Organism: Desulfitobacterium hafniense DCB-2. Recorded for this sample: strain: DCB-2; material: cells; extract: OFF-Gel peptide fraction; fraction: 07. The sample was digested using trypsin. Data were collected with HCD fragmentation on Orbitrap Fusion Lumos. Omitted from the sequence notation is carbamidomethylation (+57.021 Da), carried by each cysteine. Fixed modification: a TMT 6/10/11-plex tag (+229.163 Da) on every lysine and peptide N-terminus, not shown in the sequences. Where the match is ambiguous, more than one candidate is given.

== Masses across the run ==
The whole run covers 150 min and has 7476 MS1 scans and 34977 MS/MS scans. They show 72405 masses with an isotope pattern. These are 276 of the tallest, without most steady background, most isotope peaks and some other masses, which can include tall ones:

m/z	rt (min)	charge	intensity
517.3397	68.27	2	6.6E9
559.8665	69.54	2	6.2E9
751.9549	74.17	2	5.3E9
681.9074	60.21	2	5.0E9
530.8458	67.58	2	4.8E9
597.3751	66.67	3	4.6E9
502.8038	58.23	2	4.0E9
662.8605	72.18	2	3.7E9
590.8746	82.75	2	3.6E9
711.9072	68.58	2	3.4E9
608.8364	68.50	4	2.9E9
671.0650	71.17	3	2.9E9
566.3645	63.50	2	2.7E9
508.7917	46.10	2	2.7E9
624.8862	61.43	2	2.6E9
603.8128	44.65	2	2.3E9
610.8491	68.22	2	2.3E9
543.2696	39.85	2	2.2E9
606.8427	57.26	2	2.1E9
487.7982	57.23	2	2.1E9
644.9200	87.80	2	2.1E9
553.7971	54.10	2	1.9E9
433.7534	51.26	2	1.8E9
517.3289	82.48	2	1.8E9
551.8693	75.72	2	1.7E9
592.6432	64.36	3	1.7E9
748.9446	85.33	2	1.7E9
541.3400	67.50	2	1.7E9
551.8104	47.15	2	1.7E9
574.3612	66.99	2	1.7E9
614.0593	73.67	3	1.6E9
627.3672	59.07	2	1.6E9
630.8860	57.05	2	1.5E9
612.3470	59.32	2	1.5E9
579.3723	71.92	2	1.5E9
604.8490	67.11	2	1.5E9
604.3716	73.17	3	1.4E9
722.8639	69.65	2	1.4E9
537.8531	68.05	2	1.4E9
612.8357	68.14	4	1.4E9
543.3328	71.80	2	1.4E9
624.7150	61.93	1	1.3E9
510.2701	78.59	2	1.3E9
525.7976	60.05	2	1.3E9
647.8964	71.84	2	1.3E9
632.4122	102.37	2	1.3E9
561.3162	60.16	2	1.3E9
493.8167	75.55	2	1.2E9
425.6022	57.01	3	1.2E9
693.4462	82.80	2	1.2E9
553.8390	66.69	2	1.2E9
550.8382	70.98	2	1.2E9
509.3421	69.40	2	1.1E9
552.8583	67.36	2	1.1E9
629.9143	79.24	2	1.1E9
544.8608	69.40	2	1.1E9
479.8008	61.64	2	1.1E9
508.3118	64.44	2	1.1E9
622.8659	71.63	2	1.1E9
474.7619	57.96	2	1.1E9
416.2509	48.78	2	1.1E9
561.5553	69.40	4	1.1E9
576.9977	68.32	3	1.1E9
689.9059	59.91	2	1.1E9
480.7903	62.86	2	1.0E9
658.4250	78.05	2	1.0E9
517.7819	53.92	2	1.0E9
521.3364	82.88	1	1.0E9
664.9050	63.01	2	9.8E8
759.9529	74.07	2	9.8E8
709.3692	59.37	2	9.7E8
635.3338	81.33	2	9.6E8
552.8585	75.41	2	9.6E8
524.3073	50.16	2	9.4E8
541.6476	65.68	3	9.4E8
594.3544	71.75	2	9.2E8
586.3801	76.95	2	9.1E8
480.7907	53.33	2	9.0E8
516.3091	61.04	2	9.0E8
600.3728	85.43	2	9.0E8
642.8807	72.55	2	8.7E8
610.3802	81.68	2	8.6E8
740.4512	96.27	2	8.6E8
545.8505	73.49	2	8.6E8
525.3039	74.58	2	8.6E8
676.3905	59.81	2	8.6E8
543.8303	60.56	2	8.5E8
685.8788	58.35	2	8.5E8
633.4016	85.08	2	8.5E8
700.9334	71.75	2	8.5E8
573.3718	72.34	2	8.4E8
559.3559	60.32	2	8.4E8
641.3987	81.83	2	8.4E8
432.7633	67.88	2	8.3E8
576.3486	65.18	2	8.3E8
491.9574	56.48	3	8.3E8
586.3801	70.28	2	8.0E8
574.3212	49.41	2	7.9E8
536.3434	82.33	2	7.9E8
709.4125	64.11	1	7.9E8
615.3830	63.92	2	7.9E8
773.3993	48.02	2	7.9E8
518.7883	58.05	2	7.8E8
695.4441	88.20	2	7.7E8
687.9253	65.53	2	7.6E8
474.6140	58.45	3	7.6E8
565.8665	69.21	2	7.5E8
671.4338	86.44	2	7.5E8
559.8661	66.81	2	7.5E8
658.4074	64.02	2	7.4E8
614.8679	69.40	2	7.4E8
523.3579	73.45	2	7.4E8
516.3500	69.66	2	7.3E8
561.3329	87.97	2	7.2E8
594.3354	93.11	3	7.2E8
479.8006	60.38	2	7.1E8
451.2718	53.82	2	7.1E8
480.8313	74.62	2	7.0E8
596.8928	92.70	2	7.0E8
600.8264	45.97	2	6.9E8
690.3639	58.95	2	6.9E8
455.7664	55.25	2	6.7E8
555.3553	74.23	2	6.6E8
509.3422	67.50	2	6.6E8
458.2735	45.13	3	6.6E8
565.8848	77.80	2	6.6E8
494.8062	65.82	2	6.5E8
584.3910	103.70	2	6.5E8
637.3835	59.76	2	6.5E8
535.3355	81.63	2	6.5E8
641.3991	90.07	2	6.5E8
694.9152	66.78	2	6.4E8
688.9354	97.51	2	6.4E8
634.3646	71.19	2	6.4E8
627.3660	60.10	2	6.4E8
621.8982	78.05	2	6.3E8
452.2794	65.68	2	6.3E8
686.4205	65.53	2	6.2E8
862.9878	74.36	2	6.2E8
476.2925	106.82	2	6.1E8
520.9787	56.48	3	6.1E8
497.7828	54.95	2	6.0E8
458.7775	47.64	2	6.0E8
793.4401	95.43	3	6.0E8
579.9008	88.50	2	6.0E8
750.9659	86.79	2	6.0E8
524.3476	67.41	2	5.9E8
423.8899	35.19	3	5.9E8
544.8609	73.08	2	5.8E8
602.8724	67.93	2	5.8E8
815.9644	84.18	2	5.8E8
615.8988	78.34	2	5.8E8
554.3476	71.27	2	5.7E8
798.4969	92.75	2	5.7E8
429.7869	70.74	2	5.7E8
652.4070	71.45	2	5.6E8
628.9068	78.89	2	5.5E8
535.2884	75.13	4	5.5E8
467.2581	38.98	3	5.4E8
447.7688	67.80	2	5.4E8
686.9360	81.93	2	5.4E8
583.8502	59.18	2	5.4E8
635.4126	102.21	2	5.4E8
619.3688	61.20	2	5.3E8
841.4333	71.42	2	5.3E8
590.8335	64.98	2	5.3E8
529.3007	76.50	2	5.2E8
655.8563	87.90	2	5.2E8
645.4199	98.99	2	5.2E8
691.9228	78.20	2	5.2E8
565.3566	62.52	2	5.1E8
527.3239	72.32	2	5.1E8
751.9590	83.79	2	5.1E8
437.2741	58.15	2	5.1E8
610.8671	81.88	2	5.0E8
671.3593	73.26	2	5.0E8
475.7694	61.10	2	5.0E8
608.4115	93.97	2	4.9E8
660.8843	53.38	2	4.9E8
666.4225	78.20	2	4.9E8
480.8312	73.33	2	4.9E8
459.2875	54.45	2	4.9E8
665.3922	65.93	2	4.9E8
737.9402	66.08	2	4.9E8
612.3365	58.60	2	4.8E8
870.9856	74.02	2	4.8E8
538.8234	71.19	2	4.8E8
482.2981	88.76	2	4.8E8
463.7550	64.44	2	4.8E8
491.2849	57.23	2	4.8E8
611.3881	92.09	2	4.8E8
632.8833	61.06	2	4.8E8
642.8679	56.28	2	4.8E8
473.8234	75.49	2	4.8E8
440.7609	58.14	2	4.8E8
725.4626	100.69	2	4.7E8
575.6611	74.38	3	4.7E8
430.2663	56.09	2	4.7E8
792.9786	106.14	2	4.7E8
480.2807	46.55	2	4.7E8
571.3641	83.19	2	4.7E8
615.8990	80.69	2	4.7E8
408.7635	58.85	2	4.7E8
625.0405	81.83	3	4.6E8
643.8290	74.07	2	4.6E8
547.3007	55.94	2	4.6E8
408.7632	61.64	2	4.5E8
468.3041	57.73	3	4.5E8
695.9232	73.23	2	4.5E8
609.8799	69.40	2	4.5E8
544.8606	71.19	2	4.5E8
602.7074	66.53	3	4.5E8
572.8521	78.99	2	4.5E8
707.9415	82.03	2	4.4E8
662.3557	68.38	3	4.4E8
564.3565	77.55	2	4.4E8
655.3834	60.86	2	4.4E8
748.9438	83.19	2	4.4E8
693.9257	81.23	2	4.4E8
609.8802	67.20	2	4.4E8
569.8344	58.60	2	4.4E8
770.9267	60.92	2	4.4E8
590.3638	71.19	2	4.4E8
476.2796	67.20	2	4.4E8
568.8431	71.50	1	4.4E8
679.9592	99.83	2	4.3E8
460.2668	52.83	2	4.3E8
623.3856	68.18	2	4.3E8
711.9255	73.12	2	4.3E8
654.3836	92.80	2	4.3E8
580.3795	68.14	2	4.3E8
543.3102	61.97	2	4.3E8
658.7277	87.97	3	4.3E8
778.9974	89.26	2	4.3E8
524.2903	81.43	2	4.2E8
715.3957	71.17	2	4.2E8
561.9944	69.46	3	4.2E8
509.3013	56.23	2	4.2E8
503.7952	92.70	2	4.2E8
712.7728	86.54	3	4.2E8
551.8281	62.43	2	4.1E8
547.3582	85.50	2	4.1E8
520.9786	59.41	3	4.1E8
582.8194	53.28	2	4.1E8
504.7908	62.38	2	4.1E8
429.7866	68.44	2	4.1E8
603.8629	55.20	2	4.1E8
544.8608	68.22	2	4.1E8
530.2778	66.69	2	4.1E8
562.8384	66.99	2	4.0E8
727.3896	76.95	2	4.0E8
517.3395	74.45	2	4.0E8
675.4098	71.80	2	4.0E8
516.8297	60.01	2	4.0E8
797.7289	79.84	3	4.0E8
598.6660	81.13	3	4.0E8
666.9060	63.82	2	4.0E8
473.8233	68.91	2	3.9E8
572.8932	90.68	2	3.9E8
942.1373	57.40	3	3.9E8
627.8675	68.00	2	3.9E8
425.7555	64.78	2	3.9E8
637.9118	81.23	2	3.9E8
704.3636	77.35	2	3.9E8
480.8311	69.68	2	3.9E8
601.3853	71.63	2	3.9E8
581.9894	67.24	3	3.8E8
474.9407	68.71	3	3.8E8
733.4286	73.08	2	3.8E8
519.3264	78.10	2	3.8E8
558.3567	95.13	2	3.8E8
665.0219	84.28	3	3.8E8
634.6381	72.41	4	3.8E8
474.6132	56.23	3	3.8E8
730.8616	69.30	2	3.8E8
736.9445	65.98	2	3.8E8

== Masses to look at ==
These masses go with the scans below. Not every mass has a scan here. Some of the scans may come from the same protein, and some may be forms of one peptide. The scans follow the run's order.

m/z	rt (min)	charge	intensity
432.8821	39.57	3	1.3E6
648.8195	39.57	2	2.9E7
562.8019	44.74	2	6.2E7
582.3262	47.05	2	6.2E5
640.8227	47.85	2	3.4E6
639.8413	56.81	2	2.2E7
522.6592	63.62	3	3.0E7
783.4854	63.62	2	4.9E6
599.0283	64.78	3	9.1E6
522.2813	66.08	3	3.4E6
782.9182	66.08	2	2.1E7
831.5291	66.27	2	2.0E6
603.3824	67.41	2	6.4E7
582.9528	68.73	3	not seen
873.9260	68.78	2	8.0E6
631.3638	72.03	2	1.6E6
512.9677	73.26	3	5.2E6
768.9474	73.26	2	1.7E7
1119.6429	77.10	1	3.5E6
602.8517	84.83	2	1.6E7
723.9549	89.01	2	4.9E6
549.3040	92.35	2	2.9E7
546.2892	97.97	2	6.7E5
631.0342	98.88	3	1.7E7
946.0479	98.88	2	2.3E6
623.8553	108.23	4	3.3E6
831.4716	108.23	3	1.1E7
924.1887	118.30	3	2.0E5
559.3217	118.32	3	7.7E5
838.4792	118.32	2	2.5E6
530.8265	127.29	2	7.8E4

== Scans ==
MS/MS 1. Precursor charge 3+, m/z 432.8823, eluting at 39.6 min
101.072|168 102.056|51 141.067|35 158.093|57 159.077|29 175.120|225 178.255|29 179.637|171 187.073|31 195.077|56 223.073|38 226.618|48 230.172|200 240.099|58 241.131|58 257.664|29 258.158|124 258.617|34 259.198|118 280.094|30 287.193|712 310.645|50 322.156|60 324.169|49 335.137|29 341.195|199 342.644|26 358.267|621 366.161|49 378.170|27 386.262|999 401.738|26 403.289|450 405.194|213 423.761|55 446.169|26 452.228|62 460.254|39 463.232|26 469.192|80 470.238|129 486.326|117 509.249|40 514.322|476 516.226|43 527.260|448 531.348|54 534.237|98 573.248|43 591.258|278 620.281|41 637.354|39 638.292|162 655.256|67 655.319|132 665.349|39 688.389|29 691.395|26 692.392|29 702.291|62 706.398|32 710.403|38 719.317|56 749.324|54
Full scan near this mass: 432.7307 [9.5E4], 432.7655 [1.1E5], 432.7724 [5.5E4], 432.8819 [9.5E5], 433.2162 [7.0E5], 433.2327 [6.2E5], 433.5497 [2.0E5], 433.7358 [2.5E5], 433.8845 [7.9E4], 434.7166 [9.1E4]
Peak annotations: 175.120 = y1 +R, 322.156 = y2 +M[+15.9949], 469.192 = y3 +M[+15.9949], 655.256 = y5 +GE, 287.193 = b1 +G, 386.262 = b2 +V, 514.322 = b3 +Q, 158.093 = y1-NH3, 258.158 = y2-CH4SO, 405.194 = y3-CH4SO, 534.237 = y4-CH4SO, 591.258 = y5-CH4SO, 719.317 = y6-CH4SO, 259.198 = a1, 358.267 = a2, 486.326 = a3, 159.077 = internal-GE-CO, 187.073 = internal-GE, 101.072 = imm. Q, 102.056 = imm. E, 230.172 = whole tag
Proposed sequence: GVQQGEM[+15.9949]M[+15.9949]R (firm, 99%)

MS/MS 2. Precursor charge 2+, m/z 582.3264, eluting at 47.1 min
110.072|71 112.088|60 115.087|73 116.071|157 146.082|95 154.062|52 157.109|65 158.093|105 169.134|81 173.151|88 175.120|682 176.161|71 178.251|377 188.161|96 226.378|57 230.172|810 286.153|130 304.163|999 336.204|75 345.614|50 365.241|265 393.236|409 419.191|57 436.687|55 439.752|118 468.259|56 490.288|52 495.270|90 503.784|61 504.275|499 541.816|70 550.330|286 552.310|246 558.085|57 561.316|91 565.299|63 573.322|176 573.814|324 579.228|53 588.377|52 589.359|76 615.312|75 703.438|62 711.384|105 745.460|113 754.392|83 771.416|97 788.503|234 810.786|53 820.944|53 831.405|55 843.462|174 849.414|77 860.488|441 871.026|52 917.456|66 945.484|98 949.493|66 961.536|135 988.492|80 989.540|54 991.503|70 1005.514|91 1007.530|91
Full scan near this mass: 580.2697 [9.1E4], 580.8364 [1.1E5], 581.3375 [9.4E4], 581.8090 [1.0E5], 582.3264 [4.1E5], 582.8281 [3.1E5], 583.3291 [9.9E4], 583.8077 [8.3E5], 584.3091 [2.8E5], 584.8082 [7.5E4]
Peak annotations: 175.120 = y1 +R, 304.163 = y2 +E, 419.191 = y3 +D, 771.416 = y6 +PVR, 393.236 = b1 +Y, 490.288 = b2 +P, 589.359 = b3 +V, 745.460 = b4 +R, 860.488 = b5 +D, 989.540 = b6 +E, 495.270 = b6(2+), 157.109 = y1-H2O, 158.093 = y1-NH3, 286.153 = y2-H2O, 754.392 = y6-NH3, 843.462 = b5-NH3, 365.241 = a1, 961.536 = a6, 573.322 = parent-H2O(2+), 573.814 = parent-NH3(2+), 468.259 = internal-PVRD, 112.088 = imm. R-NH3, 230.172 = whole tag
Proposed sequence: YPVRDER (firm, 99%)

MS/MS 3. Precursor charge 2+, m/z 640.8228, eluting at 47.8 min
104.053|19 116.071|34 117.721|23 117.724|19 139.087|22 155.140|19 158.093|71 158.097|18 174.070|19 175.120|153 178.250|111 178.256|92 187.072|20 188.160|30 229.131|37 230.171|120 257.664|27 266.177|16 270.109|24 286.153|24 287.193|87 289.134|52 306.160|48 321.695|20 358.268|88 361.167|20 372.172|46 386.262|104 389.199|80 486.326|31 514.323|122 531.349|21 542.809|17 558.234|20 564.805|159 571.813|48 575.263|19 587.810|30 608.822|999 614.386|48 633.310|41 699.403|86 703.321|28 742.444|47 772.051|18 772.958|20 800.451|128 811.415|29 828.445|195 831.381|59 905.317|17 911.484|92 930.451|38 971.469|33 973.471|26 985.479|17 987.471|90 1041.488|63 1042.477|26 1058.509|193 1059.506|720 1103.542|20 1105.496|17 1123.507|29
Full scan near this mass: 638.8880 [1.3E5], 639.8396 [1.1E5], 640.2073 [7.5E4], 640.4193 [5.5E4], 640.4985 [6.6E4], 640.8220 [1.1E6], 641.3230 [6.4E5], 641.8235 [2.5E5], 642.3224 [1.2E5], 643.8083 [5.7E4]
Relative to scan 1, this peptide measures about 15.99 Da lighter. The peaks in common include scan 1's b1, b2, b3 and y1. Shifted by that mass: scan 1's y2 to 306.160.
Peak annotations: 175.120 = y1 +R, 306.160 = y2 +M, 287.193 = b1 +G, 386.262 = b2 +V, 514.323 = b3 +Q, 699.403 = b5 +QG, 828.445 = b6 +E, 158.093 = y1-NH3, 289.134 = y2-NH3, 389.199 = y3-CH4SO, 575.263 = y5-CH4SO, 703.321 = y6-CH4SO, 831.381 = y7-CH4SO, 930.451 = y8-CH4SO, 811.415 = b6-NH3, 911.484 = b7-CH4SO, 358.268 = a2, 486.326 = a3, 800.451 = a6, 608.822 = parent-CH4SO(2+), 104.053 = imm. M, 230.171 = whole tag
Proposed sequence: GVQQGEM[+15.9949]MR (firm, 98%)

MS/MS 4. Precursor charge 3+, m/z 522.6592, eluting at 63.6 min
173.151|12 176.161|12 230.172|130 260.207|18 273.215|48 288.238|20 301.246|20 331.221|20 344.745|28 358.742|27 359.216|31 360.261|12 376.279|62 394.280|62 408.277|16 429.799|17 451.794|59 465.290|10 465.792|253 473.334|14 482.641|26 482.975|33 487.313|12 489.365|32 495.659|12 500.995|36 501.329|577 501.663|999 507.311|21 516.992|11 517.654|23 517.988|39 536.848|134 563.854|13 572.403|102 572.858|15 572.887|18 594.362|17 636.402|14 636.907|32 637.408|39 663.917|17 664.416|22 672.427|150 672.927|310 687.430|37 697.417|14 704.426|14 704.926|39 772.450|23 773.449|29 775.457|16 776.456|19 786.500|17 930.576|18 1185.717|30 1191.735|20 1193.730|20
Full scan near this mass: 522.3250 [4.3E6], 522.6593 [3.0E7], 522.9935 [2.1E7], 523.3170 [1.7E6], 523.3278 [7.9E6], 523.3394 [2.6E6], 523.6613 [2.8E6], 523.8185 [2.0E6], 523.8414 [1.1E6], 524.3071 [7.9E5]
Peak annotations: 376.279 = y1 +K, 489.365 = y2 +I, 636.402 = y3 +M[+15.9949], 359.216 = b1 +E, 358.742 = b2(2+) +K, 408.277 = b3(2+) +V, 930.576 = b4 +D, 465.792 = b4(2+), 572.403 = y3-CH4SO, 687.430 = y4-CH4SO, 786.500 = y5-CH4SO, 331.221 = a1, 501.329 = parent-CH4SO(3+), 230.172 = whole tag, 501.663 = parent-CH4SO(3+) M+1
Proposed sequence: EKVDM[+15.9949]IK (good, 90%)

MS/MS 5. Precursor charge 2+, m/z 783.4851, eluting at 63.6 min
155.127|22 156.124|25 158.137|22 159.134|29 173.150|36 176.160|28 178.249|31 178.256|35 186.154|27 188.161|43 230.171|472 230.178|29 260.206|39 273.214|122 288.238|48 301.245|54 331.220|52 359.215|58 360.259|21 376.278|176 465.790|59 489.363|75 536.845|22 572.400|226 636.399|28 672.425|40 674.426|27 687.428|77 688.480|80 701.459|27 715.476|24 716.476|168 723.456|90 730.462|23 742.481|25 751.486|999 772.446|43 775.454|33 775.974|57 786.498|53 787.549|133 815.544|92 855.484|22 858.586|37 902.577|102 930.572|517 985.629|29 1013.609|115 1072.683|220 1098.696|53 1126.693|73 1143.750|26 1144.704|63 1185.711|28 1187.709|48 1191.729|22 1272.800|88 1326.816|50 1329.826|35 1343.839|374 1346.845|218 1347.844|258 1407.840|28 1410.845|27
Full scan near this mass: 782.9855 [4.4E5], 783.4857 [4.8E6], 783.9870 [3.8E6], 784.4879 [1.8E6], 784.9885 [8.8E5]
The same neutral mass as scan 4, at another charge and at about the same time. The peaks in common include that scan's b1, b4, b4(2+), y1, y2 and y3.
Peak annotations: 376.278 = y1 +K, 489.363 = y2 +I, 636.399 = y3 +M[+15.9949], 359.215 = b1 +E, 716.476 = b2 +K, 815.544 = b3 +V, 930.572 = b4 +D, 465.790 = b4(2+), 572.400 = y3-CH4SO, 687.428 = y4-CH4SO, 786.498 = y5-CH4SO, 1143.750 = y6-CH4SO, 1013.609 = b5-CH4SO, 1126.693 = b6-CH4SO, 331.220 = a1, 688.480 = a2, 787.549 = a3, 902.577 = a4, 751.486 = parent-CH4SO(2+), 230.171 = whole tag
Proposed sequence: EKVDM[+15.9949]IK (firm, 99%)

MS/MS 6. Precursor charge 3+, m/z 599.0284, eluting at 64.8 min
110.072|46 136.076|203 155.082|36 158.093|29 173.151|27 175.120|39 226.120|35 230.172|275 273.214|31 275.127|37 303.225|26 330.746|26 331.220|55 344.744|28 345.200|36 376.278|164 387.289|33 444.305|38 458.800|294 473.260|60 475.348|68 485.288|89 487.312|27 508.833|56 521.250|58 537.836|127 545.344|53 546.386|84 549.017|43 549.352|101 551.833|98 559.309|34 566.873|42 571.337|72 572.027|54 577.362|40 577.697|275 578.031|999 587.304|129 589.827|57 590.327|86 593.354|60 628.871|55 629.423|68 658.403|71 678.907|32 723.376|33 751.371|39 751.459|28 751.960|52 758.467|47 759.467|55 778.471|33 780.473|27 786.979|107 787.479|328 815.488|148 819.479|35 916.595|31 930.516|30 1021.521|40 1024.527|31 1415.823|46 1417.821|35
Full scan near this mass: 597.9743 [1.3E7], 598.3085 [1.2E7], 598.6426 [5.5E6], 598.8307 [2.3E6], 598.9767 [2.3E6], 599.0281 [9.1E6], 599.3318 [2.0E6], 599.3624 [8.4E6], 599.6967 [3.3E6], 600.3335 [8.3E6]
Peak annotations: 376.278 = y1 +K, 475.348 = y2 +V, 546.386 = y3 +A, 331.220 = b1 +T, 344.744 = b2(2+) +K, 916.595 = b4 +LD, 458.800 = b4(2+), 487.312 = b5(2+) +G, 551.833 = b6(2+) +E, 629.423 = y4-CH4SO, 758.467 = y5-CH4SO, 815.488 = y6-CH4SO, 930.516 = y7-CH4SO, 303.225 = a1, 577.697 = parent-CH4SO(3+), 593.354 = parent-NH3(3+), 230.172 = whole tag
Proposed sequence: TKLDGEM[+15.9949]AVK (firm, 99%)

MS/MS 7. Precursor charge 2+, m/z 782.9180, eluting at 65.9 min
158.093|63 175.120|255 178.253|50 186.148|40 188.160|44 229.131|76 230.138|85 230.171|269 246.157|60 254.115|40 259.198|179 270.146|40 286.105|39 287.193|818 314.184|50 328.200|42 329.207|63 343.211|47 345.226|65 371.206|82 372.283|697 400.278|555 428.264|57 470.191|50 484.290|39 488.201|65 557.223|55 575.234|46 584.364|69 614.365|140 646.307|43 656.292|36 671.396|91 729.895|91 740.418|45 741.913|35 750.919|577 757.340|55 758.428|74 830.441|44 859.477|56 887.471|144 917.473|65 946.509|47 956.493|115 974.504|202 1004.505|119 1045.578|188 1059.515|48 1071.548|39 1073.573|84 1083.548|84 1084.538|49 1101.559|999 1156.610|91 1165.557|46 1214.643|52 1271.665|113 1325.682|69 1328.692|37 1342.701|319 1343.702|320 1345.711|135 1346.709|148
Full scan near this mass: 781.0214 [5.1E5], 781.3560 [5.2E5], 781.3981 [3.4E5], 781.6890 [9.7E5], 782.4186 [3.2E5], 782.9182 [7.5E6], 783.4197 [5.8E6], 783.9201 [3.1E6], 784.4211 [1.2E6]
Peak annotations: 175.120 = y1 +R, 246.157 = y2 +A, 345.226 = y3 +V, 1165.557 = y11, 287.193 = b1 +G, 400.278 = b2 +I, 584.364 = b4 +PS, 671.396 = b5 +S, 758.428 = b6 +S, 887.471 = b7 +E, 974.504 = b8 +S, 1073.573 = b9 +V, 158.093 = y1-NH3, 229.131 = y2-NH3, 328.200 = y3-NH3, 428.264 = y4-CH4SO, 614.365 = y6-CH4SO, 830.441 = y8-CH4SO, 917.473 = y9-CH4SO, 1004.505 = y10-CH4SO, 1101.559 = y11-CH4SO, 1214.643 = y12-CH4SO, 740.418 = b6-H2O, 956.493 = b8-H2O, 1156.610 = b10-CH4SO, 259.198 = a1, 372.283 = a2, 859.477 = a7, 946.509 = a8, 1045.578 = a9, 750.919 = parent-CH4SO(2+), 488.201 = internal-PSSSE, 575.234 = internal-PSSSES, 230.171 = whole tag
Proposed sequence: GIPSSSESVM[+15.9949]VAR (firm, 99%)

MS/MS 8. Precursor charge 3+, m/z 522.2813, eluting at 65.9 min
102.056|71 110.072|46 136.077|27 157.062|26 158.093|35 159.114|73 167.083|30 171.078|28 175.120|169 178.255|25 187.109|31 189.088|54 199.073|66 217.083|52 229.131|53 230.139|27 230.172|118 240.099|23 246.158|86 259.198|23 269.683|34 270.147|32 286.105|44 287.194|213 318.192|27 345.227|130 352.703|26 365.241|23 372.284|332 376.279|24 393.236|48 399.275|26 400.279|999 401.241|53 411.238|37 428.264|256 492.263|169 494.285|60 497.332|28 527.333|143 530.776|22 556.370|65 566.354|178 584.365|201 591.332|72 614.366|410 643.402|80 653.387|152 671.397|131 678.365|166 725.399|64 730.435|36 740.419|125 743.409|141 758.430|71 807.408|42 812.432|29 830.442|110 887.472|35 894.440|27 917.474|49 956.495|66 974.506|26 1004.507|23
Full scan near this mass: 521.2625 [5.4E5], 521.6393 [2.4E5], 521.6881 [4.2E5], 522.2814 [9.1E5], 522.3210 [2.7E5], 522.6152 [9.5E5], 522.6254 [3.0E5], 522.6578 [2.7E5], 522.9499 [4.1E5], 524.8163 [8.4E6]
Same neutral mass as scan 7, in a different charge state and at about the same time. The peaks in common include that scan's b4, b5, b6, b7, b8, y1, y2 and y3.
Peak annotations: 175.120 = y1 +R, 246.158 = y2 +A, 345.227 = y3 +V, 492.263 = y4 +M[+15.9949], 591.332 = y5 +V, 678.365 = y6 +S, 807.408 = y7 +E, 894.440 = y8 +S, 287.194 = b1 +G, 400.279 = b2 +I, 497.332 = b3 +P, 584.365 = b4 +S, 671.397 = b5 +S, 758.430 = b6 +S, 887.472 = b7 +E, 974.506 = b8 +S, 158.093 = y1-NH3, 229.131 = y2-NH3, 428.264 = y4-CH4SO, 527.333 = y5-CH4SO, 614.366 = y6-CH4SO, 743.409 = y7-CH4SO, 830.442 = y8-CH4SO, 917.474 = y9-CH4SO, 1004.507 = y10-CH4SO, 566.354 = b4-H2O, 653.387 = b5-H2O, 740.419 = b6-H2O, 956.495 = b8-H2O, 259.198 = a1, 372.284 = a2, 556.370 = a4, 643.402 = a5, 730.435 = a6, 159.114 = internal-SV-CO, 187.109 = internal-SV, 189.088 = internal-SE-CO, 199.073 = internal-SE-H2O, 217.083 = internal-SE, 102.056 = imm. E, 230.172 = whole tag
Proposed sequence: GIPSSSESVM[+15.9949]VAR (firm, 99%)

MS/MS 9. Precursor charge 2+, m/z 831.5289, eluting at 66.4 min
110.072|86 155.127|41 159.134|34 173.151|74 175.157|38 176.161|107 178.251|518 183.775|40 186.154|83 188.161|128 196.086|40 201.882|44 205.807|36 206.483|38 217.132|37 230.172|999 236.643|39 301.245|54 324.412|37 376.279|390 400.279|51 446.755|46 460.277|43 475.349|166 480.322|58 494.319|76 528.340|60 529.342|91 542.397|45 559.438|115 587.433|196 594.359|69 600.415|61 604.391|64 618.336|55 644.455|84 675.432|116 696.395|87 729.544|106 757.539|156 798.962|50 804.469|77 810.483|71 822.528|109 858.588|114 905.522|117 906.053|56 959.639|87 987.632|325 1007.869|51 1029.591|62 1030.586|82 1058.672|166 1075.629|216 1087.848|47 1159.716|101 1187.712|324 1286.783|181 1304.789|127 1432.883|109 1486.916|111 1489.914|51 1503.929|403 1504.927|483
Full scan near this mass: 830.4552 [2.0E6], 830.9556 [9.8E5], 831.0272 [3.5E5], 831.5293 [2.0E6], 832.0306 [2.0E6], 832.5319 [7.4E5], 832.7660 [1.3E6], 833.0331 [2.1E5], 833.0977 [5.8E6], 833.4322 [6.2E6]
Peak annotations: 376.279 = y1 +K, 475.349 = y2 +V, 604.391 = y3 +E, 675.432 = y4 +A, 804.469 = y5 +E, 905.522 = y6 +T, 1075.629 = y8 +GL, 587.433 = b1 +K, 644.455 = b2 +G, 757.539 = b3 +L, 858.588 = b4 +T, 987.632 = b5 +E, 494.319 = b5(2+), 1058.672 = b6 +A, 1187.712 = b7 +E, 594.359 = b7(2+), 1286.783 = b8 +V, 559.438 = a1, 729.544 = a3, 959.639 = a5, 1159.716 = a7, 822.528 = parent-H2O(2+), 230.172 = whole tag
Proposed sequence: KGLTEAEVK (firm, 99%)

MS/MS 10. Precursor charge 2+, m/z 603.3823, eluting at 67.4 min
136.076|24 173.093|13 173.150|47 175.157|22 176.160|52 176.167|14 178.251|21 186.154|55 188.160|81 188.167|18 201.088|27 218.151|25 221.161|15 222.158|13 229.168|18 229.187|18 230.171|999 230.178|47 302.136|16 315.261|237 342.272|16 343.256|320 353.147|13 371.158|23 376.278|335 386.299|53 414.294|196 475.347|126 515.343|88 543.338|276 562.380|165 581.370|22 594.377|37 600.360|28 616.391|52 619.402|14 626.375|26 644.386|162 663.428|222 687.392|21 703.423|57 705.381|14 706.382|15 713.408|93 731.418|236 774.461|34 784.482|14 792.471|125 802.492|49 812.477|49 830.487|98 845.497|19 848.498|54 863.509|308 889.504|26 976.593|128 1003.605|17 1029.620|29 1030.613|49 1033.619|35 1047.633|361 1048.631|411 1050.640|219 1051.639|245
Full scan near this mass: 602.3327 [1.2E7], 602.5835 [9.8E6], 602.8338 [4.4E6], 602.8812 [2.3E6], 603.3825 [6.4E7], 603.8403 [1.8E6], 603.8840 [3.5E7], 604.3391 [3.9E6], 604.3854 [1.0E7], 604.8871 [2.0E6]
Peak annotations: 376.278 = y1 +K, 475.347 = y2 +V, 562.380 = y3 +S, 663.428 = y4 +T, 792.471 = y5 +E, 863.509 = y6 +A, 343.256 = b1 +L, 414.294 = b2 +A, 543.338 = b3 +E, 644.386 = b4 +T, 731.418 = b5 +S, 830.487 = b6 +V, 774.461 = y5-H2O, 845.497 = y6-H2O, 626.375 = b4-H2O, 713.408 = b5-H2O, 812.477 = b6-H2O, 315.261 = a1, 386.299 = a2, 515.343 = a3, 616.391 = a4, 703.423 = a5, 802.492 = a6, 594.377 = parent-H2O(2+), 173.093 = internal-AE-CO, 201.088 = internal-AE, 302.136 = internal-AET, 230.171 = whole tag
Proposed sequence: LAETSVK (firm, 99%)

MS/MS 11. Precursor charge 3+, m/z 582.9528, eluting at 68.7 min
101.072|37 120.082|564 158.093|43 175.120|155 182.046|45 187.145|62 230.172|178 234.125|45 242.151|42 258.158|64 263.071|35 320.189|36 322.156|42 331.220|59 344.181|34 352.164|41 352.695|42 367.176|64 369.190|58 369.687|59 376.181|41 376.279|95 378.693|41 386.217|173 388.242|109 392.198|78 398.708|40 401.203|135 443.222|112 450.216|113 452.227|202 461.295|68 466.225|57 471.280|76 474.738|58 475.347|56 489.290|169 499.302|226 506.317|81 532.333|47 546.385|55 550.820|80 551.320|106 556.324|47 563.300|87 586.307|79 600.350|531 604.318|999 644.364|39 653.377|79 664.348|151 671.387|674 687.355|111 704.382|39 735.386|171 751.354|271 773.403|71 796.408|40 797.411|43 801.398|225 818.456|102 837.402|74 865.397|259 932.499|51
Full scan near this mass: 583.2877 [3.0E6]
Peak annotations: 175.120 = y1 +R, 322.156 = y2 +M[+15.9949], 450.216 = y3 +Q, 563.300 = y4 +L, 664.348 = y5 +T, 735.386 = y6 +A, 331.220 = b1 +T, 388.242 = b2 +G, 489.290 = b3 +T, 604.318 = b4 +D, 751.354 = b5 +M[+15.9949], 865.397 = b6 +N, 158.093 = y1-NH3, 258.158 = y2-CH4SO, 386.217 = y3-CH4SO, 499.302 = y4-CH4SO, 600.350 = y5-CH4SO, 671.387 = y6-CH4SO, 818.456 = y7-CH4SO, 932.499 = y8-CH4SO, 471.280 = b3-H2O, 586.307 = b4-H2O, 687.355 = b5-CH4SO, 801.398 = b6-CH4SO, 461.295 = a3, 837.402 = a6, 242.151 = internal-LQ, 263.071 = internal-DM[+15.9949], 101.072 = imm. Q, 120.082 = imm. F, 230.172 = whole tag
Proposed sequence: TGTDM[+15.9949]NFATLQM[+15.9949]R (firm, 99%)

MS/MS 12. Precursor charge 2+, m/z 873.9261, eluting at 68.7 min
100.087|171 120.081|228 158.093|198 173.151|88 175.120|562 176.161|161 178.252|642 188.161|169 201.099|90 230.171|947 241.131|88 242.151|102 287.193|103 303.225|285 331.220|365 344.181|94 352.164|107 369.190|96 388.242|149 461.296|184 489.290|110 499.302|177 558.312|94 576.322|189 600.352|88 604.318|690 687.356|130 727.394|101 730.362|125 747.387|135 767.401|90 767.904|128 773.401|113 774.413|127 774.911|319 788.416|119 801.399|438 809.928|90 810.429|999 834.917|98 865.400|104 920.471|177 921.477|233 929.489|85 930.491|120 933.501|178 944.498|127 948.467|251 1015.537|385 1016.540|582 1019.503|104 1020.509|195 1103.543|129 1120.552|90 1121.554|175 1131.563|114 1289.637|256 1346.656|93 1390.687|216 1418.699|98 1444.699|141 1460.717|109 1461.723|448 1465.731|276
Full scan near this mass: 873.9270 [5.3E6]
The same neutral mass as scan 11, at another charge and at about the same time. Recurring here: scan 11's b1, b2, b3, b4, b6 and y1.
Peak annotations: 175.120 = y1 +R, 331.220 = b1 +T, 388.242 = b2 +G, 489.290 = b3 +T, 604.318 = b4 +D, 865.400 = b6 +M[+15.9949]N, 158.093 = y1-NH3, 499.302 = y4-CH4SO, 600.352 = y5-CH4SO, 687.356 = b5-CH4SO, 801.399 = b6-CH4SO, 948.467 = b7-CH4SO, 1019.503 = b8-CH4SO, 1120.552 = b9-CH4SO, 303.225 = a1, 461.296 = a3, 576.322 = a4, 120.081 = imm. F, 230.171 = whole tag
Proposed sequence: TGTDM[+15.9949]NFATLQM[+15.9949]R (firm, 99%)

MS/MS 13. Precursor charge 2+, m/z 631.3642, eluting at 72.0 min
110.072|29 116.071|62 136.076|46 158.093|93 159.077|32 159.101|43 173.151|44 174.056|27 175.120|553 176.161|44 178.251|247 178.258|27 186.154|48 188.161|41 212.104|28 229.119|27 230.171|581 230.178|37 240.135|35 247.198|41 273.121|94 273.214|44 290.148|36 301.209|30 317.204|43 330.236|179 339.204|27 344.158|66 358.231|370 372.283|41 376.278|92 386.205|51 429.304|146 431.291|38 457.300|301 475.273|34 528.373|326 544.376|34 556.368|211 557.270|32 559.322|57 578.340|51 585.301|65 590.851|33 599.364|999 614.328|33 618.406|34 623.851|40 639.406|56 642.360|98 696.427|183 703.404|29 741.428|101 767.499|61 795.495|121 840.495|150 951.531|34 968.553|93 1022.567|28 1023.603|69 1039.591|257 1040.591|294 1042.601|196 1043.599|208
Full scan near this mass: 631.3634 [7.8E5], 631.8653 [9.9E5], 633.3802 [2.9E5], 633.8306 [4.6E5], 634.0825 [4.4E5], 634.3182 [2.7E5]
Peak annotations: 175.120 = y1 +R, 290.148 = y2 +D, 559.322 = y5 +GVL, 358.231 = b1 +Q, 457.300 = b2 +V, 556.368 = b3 +V, 703.404 = b4 +M[+15.9949], 158.093 = y1-NH3, 273.121 = y2-NH3, 386.205 = y3-NH3, 642.360 = y6-CH4SO, 741.428 = y7-CH4SO, 840.495 = y8-CH4SO, 639.406 = b4-CH4SO, 696.427 = b5-CH4SO, 795.495 = b6-CH4SO, 1023.603 = b8-CH4SO, 330.236 = a1, 429.304 = a2, 528.373 = a3, 599.364 = parent-CH4SO(2+), 230.171 = whole tag
Proposed sequence: QVVM[+15.9949]GVLDR (firm, 99%)

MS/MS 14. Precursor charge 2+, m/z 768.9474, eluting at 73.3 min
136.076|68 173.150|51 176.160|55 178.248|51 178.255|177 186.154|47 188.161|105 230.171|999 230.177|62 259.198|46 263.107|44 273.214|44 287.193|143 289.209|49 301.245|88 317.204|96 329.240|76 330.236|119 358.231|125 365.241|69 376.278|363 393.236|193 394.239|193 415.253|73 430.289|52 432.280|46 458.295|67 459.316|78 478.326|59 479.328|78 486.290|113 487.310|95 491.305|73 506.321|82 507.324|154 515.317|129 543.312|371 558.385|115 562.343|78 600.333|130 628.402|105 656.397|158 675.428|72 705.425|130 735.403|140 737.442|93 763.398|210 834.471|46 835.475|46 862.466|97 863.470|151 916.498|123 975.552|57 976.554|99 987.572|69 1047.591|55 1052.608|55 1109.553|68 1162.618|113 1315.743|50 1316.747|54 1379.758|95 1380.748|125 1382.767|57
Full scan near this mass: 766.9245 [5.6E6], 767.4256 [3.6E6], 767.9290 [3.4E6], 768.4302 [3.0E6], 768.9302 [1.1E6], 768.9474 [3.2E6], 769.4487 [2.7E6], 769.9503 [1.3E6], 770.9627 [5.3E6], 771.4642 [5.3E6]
Peak annotations: 376.278 = y1 +K, 491.305 = y2 +D, 562.343 = y3 +A, 675.428 = y4 +L, 287.193 = b1 +G, 358.231 = b2 +A, 486.290 = b3 +Q, 543.312 = b4 +G, 600.333 = b5 +G, 763.398 = b6 +Y, 862.466 = b7 +V, 975.552 = b8 +L, 259.198 = a1, 330.236 = a2, 458.295 = a3, 515.317 = a4, 735.403 = a6, 834.471 = a7, 136.076 = imm. Y, 230.171 = whole tag, 835.475 = a7 M+1
Proposed sequence: GAQGGYVLADK (firm, 99%)

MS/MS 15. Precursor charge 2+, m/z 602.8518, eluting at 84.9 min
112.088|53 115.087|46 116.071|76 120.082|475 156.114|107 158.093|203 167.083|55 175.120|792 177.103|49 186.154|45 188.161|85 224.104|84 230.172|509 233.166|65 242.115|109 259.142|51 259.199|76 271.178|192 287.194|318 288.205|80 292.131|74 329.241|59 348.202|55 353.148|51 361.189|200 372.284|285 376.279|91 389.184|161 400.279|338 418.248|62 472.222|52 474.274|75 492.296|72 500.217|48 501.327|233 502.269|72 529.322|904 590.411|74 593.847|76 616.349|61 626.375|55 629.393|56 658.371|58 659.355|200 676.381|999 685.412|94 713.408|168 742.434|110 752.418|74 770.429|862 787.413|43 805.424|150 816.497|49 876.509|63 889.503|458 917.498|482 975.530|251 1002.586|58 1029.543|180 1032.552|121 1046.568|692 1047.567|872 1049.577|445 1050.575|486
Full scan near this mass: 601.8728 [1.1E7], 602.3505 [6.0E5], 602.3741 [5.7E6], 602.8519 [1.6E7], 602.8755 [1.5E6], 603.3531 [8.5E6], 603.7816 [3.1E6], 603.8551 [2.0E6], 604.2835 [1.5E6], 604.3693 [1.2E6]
Peak annotations: 175.120 = y1 +R, 288.205 = y2 +L, 492.296 = y4 +GF, 676.381 = y6 +PS, 805.424 = y7 +E, 287.194 = b1 +G, 400.279 = b2 +I, 529.322 = b3 +E, 626.375 = b4 +P, 713.408 = b5 +S, 770.429 = b6 +G, 917.498 = b7 +F, 158.093 = y1-NH3, 271.178 = y2-NH3, 418.248 = y3-NH3, 658.371 = y6-H2O, 659.355 = y6-NH3, 787.413 = y7-H2O, 752.418 = b6-H2O, 259.199 = a1, 372.284 = a2, 501.327 = a3, 685.412 = a5, 742.434 = a6, 889.503 = a7, 593.847 = parent-H2O(2+), 224.104 = internal-PSG-H2O, 242.115 = internal-PSG, 292.131 = internal-SGF, 389.184 = internal-PSGF, 502.269 = internal-PSGFL, 112.088 = imm. R-NH3, 120.082 = imm. F, 230.172 = whole tag
Proposed sequence: GIEPSGFLR (firm, 99%)

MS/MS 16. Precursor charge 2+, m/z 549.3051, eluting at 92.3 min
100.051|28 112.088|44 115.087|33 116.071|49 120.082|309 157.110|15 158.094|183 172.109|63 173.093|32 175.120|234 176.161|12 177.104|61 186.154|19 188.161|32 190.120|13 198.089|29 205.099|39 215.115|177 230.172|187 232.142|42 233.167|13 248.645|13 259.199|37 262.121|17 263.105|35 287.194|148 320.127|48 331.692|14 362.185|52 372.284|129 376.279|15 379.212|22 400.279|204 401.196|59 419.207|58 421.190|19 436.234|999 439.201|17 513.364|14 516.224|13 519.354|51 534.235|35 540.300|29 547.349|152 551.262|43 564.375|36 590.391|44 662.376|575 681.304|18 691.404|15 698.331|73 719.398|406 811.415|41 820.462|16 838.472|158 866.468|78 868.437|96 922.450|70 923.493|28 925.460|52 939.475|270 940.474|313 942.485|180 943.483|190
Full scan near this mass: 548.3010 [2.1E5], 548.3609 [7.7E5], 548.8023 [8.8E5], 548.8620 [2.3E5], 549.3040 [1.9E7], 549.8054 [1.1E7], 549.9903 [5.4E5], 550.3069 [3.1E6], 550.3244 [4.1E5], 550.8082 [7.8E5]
Peak annotations: 175.120 = y1 +R, 232.142 = y2 +G, 379.212 = y3 +F, 436.234 = y4 +G, 551.262 = y5 +D, 698.331 = y6 +F, 811.415 = y7 +L, 287.194 = b1 +G, 400.279 = b2 +L, 547.349 = b3 +F, 662.376 = b4 +D, 719.398 = b5 +G, 866.468 = b6 +F, 923.493 = b7 +G, 157.110 = y1-H2O, 158.094 = y1-NH3, 215.115 = y2-NH3, 362.185 = y3-NH3, 419.207 = y4-NH3, 534.235 = y5-NH3, 681.304 = y6-NH3, 259.199 = a1, 372.284 = a2, 519.354 = a3, 691.404 = a5, 838.472 = a6, 540.300 = parent-H2O(2+), 177.104 = internal-GF-CO, 205.099 = internal-GF, 262.121 = internal-GFG, 263.105 = internal-FD, 320.127 = internal-FDG, 112.088 = imm. R-NH3, 120.082 = imm. F, 230.172 = whole tag
Proposed sequence: GLFDGFGR (firm, 99%)

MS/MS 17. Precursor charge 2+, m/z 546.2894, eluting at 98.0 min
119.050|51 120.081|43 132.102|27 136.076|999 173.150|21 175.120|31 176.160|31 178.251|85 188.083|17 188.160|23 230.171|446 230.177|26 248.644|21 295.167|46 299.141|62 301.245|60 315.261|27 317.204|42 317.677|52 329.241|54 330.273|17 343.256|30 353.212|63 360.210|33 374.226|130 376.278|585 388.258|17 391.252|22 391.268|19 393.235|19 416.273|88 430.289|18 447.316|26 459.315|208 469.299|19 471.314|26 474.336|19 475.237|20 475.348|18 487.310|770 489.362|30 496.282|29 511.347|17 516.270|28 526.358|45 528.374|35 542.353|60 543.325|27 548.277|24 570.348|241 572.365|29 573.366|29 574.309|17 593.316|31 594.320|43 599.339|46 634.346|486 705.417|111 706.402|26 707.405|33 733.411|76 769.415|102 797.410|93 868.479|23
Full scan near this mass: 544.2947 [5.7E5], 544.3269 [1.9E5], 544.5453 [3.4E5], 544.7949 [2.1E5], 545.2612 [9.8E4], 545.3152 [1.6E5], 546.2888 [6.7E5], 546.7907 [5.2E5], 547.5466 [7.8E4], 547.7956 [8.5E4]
Peak annotations: 132.102 = y1 +I, 295.167 = y2 +Y, 317.204 = b1 +S, 374.226 = b2 +G, 487.310 = b3 +I, 634.346 = b4 +M[+15.9949], 797.410 = b5 +Y, 469.299 = b3-H2O, 570.348 = b4-CH4SO, 733.411 = b5-CH4SO, 459.315 = a3, 769.415 = a5, 136.076 = imm. Y, 230.171 = whole tag
Proposed sequence: SGIM[+15.9949]YYI (firm, 99%)

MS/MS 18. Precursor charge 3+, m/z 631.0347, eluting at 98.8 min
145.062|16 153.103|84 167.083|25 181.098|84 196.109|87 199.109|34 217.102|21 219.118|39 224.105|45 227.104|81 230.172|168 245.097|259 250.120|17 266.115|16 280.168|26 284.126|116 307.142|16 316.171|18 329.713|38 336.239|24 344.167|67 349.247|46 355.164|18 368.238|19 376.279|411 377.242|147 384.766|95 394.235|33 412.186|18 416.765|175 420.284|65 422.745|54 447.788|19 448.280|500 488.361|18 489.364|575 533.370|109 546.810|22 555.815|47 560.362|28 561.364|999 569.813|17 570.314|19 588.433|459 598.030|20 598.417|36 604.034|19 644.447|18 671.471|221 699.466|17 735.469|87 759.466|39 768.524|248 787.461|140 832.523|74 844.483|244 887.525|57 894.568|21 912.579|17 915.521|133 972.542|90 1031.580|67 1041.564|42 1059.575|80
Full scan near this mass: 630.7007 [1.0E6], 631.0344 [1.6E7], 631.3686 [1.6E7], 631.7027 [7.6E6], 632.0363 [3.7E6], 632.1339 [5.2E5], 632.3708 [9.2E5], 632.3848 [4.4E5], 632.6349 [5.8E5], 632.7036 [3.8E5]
Peak annotations: 376.279 = y1 +K, 489.364 = y2 +L, 588.433 = y3 +V, 735.469 = y4 +M[+15.9949], 368.238 = y4(2+), 832.523 = y5 +P, 416.765 = y5(2+), 377.242 = b1 +F, 448.280 = b2 +A, 561.364 = b3 +L, 787.461 = b5 +PE, 844.483 = b6 +G, 915.521 = b7 +A, 972.542 = b8 +G, 1059.575 = b9 +S, 671.471 = y4-CH4SO, 336.239 = y4-CH4SO(2+), 768.524 = y5-CH4SO, 384.766 = y5-CH4SO(2+), 912.579 = y7-CH4SO, 1041.564 = b9-H2O, 349.247 = a1, 420.284 = a2, 533.370 = a3, 759.466 = a5, 887.525 = a7, 1031.580 = a9, 145.062 = internal-GS, 199.109 = internal-PE-CO, 217.102 = internal-PM[+15.9949]-CO, 227.104 = internal-PE, 245.097 = internal-PM[+15.9949], 266.115 = internal-PEG-H2O, 284.126 = internal-PEG, 344.167 = internal-PM[+15.9949]V, 355.164 = internal-PEGA, 412.186 = internal-PEGAG, 230.172 = whole tag
Proposed sequence: FALPEGAGSPM[+15.9949]VLK (firm, 99%)

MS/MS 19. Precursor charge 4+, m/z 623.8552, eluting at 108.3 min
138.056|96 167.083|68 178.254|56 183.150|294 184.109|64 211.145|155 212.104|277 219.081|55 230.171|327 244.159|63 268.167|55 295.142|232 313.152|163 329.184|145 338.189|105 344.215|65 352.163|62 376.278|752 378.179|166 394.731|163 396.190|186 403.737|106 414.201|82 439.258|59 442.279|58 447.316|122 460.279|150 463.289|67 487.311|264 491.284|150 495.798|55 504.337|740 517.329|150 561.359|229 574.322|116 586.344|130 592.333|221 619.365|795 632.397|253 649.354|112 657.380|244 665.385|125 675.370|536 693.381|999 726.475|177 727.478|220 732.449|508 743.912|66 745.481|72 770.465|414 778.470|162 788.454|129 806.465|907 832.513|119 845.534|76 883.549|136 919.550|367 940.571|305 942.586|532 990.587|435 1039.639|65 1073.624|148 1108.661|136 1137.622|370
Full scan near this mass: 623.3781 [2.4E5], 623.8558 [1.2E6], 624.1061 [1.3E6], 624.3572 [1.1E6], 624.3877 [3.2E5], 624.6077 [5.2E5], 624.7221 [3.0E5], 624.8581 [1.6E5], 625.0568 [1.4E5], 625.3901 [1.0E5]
Peak annotations: 376.278 = y1 +K, 504.337 = y2 +Q, 619.365 = y3 +D, 732.449 = y4 +L, 845.534 = y5 +I, 942.586 = y6 +P, 344.215 = b2 +GG, 491.284 = b3 +F, 592.333 = b4 +T, 693.381 = b5 +T, 806.465 = b6 +I, 919.550 = b7 +L, 990.587 = b8 +A, 1137.622 = b9 +M[+15.9949], 487.311 = y2-NH3, 244.159 = y2-NH3(2+), 574.322 = b4-H2O, 675.370 = b5-H2O, 788.454 = b6-H2O, 1073.624 = b9-CH4SO, 463.289 = a3, 665.385 = a5, 778.470 = a6, 183.150 = internal-PI-CO, 184.109 = internal-PN-CO, 211.145 = internal-PI, 212.104 = internal-PN, 219.081 = internal-AM[+15.9949], 295.142 = internal-PNT-H2O, 313.152 = internal-PNT, 414.201 = internal-PNTT, 439.258 = internal-PILD, 230.171 = whole tag
Proposed sequence: GGFTTILAM[+15.9949]PNTTPILDQK (firm, 99%)

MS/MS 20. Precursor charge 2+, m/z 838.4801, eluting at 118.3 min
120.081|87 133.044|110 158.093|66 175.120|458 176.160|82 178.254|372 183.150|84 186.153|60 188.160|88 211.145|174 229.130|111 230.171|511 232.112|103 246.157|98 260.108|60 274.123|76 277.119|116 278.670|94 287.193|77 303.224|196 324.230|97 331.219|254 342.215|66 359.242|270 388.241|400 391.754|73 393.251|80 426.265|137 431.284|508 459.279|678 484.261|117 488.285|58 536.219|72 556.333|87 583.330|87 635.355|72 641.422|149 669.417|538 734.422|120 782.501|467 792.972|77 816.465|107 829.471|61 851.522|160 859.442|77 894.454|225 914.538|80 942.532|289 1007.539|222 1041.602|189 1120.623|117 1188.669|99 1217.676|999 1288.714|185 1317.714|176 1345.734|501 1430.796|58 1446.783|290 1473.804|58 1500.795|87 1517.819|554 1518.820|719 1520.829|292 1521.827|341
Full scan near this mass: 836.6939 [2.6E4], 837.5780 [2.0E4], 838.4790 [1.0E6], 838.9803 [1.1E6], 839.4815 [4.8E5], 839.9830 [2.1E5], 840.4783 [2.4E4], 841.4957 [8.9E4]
Peak annotations: 175.120 = y1 +R, 246.157 = y2 +A, 359.242 = y3 +L, 488.285 = y4 +E, 635.355 = y5 +F, 734.422 = y6 +V, 894.454 = y7 +C, 1007.539 = y8 +I, 1120.623 = y9 +L, 1217.676 = y10 +P, 1288.714 = y11 +A, 1345.734 = y12 +G, 331.219 = b1 +T, 388.241 = b2 +G, 459.279 = b3 +A, 556.333 = b4 +P, 669.417 = b5 +L, 782.501 = b6 +I, 942.532 = b7 +C, 1041.602 = b8 +V, 1188.669 = b9 +F, 1317.714 = b10 +E, 1430.796 = b11 +L, 158.093 = y1-NH3, 229.130 = y2-NH3, 342.215 = y3-NH3, 303.224 = a1, 431.284 = a3, 641.422 = a5, 914.538 = a7, 829.471 = parent-H2O(2+), 183.150 = internal-PL-CO, 211.145 = internal-PL, 232.112 = internal-CV-CO, 260.108 = internal-CV, 274.123 = internal-IC, 277.119 = internal-FE, 324.230 = internal-PLI, 484.261 = internal-PLIC, 536.219 = internal-CVFE, 583.330 = internal-PLICV, 120.081 = imm. F, 133.044 = imm. C(cam), 230.171 = whole tag
Proposed sequence: TGAPLICVFELAR (firm, 99%)

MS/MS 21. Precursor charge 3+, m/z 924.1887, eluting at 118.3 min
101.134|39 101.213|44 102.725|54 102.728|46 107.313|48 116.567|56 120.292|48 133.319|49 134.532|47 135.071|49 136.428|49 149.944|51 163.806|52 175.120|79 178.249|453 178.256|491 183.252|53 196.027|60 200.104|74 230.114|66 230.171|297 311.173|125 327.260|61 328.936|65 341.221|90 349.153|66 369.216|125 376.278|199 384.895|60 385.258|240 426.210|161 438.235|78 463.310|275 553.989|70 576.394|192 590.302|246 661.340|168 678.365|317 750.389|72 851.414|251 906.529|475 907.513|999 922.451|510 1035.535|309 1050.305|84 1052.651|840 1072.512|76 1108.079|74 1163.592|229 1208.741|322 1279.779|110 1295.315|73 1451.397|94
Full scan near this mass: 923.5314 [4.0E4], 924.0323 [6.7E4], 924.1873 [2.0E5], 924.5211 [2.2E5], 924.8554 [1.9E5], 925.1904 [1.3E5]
Peak annotations: 175.120 = y1 +R, 385.258 = y3 +PL, 1052.651 = y10, 1208.741 = y12 +GV, 1279.779 = y13 +A, 590.302 = b4, 661.340 = b5 +A, 851.414 = b6 +W[+3.9949], 922.451 = b7 +A, 1035.535 = b8 +I, 1163.592 = b9 +Q, 341.221 = internal-IQV, 369.216 = internal-PTGL, 230.171 = whole tag
Proposed sequence: SGTDAW[+3.9949]AIQVTQAGVPTGLVSIPLR (tentative, 40%)

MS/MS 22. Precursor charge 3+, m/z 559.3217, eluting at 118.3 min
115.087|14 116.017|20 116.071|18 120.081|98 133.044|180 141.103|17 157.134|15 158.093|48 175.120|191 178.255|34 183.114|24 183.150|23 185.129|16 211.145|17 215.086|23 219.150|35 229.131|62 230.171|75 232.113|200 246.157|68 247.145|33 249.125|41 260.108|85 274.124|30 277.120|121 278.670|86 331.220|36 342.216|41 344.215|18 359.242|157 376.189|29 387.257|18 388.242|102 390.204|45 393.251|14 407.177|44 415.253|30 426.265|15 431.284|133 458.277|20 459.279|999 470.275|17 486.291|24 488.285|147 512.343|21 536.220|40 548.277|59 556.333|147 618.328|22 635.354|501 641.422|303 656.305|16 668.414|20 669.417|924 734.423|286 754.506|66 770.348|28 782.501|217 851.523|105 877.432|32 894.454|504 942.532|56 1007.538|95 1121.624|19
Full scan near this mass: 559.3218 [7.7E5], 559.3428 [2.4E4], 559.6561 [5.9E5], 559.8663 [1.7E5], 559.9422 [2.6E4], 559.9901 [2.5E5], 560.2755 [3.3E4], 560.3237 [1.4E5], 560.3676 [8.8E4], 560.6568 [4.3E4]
The same neutral mass as scan 20, at another charge and at about the same time. The peaks in common include scan 20's y1, y2, y3, y4, y5, y6, y7 and y8.
Peak annotations: 175.120 = y1 +R, 246.157 = y2 +A, 359.242 = y3 +L, 488.285 = y4 +E, 635.354 = y5 +F, 734.423 = y6 +V, 894.454 = y7 +C, 1007.538 = y8 +I, 331.220 = b1 +T, 388.242 = b2 +G, 459.279 = b3 +A, 556.333 = b4 +P, 669.417 = b5 +L, 782.501 = b6 +I, 942.532 = b7 +C, 158.093 = y1-NH3, 229.131 = y2-NH3, 342.216 = y3-NH3, 470.275 = y4-H2O, 618.328 = y5-NH3, 877.432 = y7-NH3, 431.284 = a3, 641.422 = a5, 754.506 = a6, 157.134 = internal-LA-CO, 183.150 = internal-PL-CO, 185.129 = internal-LA, 211.145 = internal-PL, 219.150 = internal-VF-CO, 232.113 = internal-CV-CO, 247.145 = internal-VF, 249.125 = internal-FE-CO, 260.108 = internal-CV, 274.124 = internal-IC, 277.120 = internal-FE, 376.189 = internal-VFE, 390.204 = internal-FEL, 407.177 = internal-CVF, 536.220 = internal-CVFE, 120.081 = imm. F, 133.044 = imm. C(cam), 230.171 = whole tag
Proposed sequence: TGAPLICVFELAR (firm, 99%)

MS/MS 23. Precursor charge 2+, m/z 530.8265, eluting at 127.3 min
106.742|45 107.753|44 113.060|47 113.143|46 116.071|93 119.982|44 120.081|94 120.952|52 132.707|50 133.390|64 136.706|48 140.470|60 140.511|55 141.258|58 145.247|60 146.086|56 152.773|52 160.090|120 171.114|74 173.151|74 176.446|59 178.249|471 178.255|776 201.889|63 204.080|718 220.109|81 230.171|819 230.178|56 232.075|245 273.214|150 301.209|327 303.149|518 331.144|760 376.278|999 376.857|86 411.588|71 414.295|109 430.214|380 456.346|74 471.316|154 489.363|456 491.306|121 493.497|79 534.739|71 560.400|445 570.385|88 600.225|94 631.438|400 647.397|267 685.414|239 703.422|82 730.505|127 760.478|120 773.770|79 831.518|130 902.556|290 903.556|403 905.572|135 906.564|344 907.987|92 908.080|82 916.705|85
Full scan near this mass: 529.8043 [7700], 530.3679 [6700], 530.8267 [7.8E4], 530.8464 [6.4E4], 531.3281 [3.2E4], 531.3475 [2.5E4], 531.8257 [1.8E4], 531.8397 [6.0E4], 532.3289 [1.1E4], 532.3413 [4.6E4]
Peak annotations: none made
Proposed sequence: no reliable match

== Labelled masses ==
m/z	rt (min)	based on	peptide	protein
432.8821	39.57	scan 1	GVQQGEM[+15.9949]M[+15.9949]R	pyrC
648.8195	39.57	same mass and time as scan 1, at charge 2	GVQQGEM[+15.9949]M[+15.9949]R	pyrC
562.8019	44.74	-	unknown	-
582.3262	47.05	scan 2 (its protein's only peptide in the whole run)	YPVRDER	Golgi phosphoprotein 3 (B8FWW2) (rests on one peptide)
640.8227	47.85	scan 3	GVQQGEM[+15.9949]MR	pyrC
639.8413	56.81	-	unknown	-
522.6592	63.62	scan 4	EKVDM[+15.9949]IK	Acriflavin resistance protein (B8FWM3)
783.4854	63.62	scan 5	EKVDM[+15.9949]IK	Acriflavin resistance protein (B8FWM3)
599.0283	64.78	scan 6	TKLDGEM[+15.9949]AVK	dTDP-4-dehydrorhamnose reductase (B8FVR8)
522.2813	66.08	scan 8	GIPSSSESVM[+15.9949]VAR	pyrC
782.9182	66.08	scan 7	GIPSSSESVM[+15.9949]VAR	pyrC
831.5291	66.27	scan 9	KGLTEAEVK	pyrC
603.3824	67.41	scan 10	LAETSVK	Acriflavin resistance protein (B8FWM3)
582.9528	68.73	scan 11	TGTDM[+15.9949]NFATLQM[+15.9949]R	Acriflavin resistance protein (B8FWM3)
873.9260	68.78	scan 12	TGTDM[+15.9949]NFATLQM[+15.9949]R	Acriflavin resistance protein (B8FWM3)
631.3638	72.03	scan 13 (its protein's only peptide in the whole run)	QVVM[+15.9949]GVLDR	TIGR00375 family protein (B8FQ20) (rests on one peptide)
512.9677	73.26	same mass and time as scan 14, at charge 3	GAQGGYVLADK	Transcriptional regulator, BadM/Rrf2 family (B8G0Y9)
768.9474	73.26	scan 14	GAQGGYVLADK	Transcriptional regulator, BadM/Rrf2 family (B8G0Y9)
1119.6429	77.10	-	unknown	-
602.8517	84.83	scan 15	GIEPSGFLR	Peptidase M42 family protein (B8FX73)
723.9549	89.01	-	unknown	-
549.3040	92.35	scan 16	GLFDGFGR	Acriflavin resistance protein (B8FWM3)
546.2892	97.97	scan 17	SGIM[+15.9949]YYI	Transcriptional regulator, BadM/Rrf2 family (B8G0Y9)
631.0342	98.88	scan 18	FALPEGAGSPM[+15.9949]VLK	Acriflavin resistance protein (B8FWM3)
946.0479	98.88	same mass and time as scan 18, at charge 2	FALPEGAGSPM[+15.9949]VLK	Acriflavin resistance protein (B8FWM3)
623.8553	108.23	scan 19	GGFTTILAM[+15.9949]PNTTPILDQK	pyrC
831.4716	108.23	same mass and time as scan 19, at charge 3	GGFTTILAM[+15.9949]PNTTPILDQK	pyrC
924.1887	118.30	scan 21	SGTDAW[+3.9949]AIQVTQAGVPTGLVSIPLR (only a guess)	Peptidase M42 family protein (B8FX73), if the peptide is right
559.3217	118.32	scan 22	TGAPLICVFELAR	DSY1309
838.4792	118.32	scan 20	TGAPLICVFELAR	DSY1309
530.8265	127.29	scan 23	unknown	-

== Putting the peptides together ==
- Scans 1, 3, 7, 8, 9 and 19: 4 peptides of Dihydroorotase (pyrC, B8FT12). These scans cover residues 34-42, 92-110, 163-171 and 212-224 of its 434 residues.
- Scans 4, 5, 10, 11, 12, 16 and 18: 5 peptides of Acriflavin resistance protein (Dhaf_4520, B8FWM3). These scans cover residues 3-9, 97-130 and 502-509 of its 1043 residues.
- Scans 14 and 17: 2 peptides of Transcriptional regulator, BadM/Rrf2 family (Dhaf_1145, B8G0Y9). These scans cover residues 60-70 and 141-147 of its 147 residues.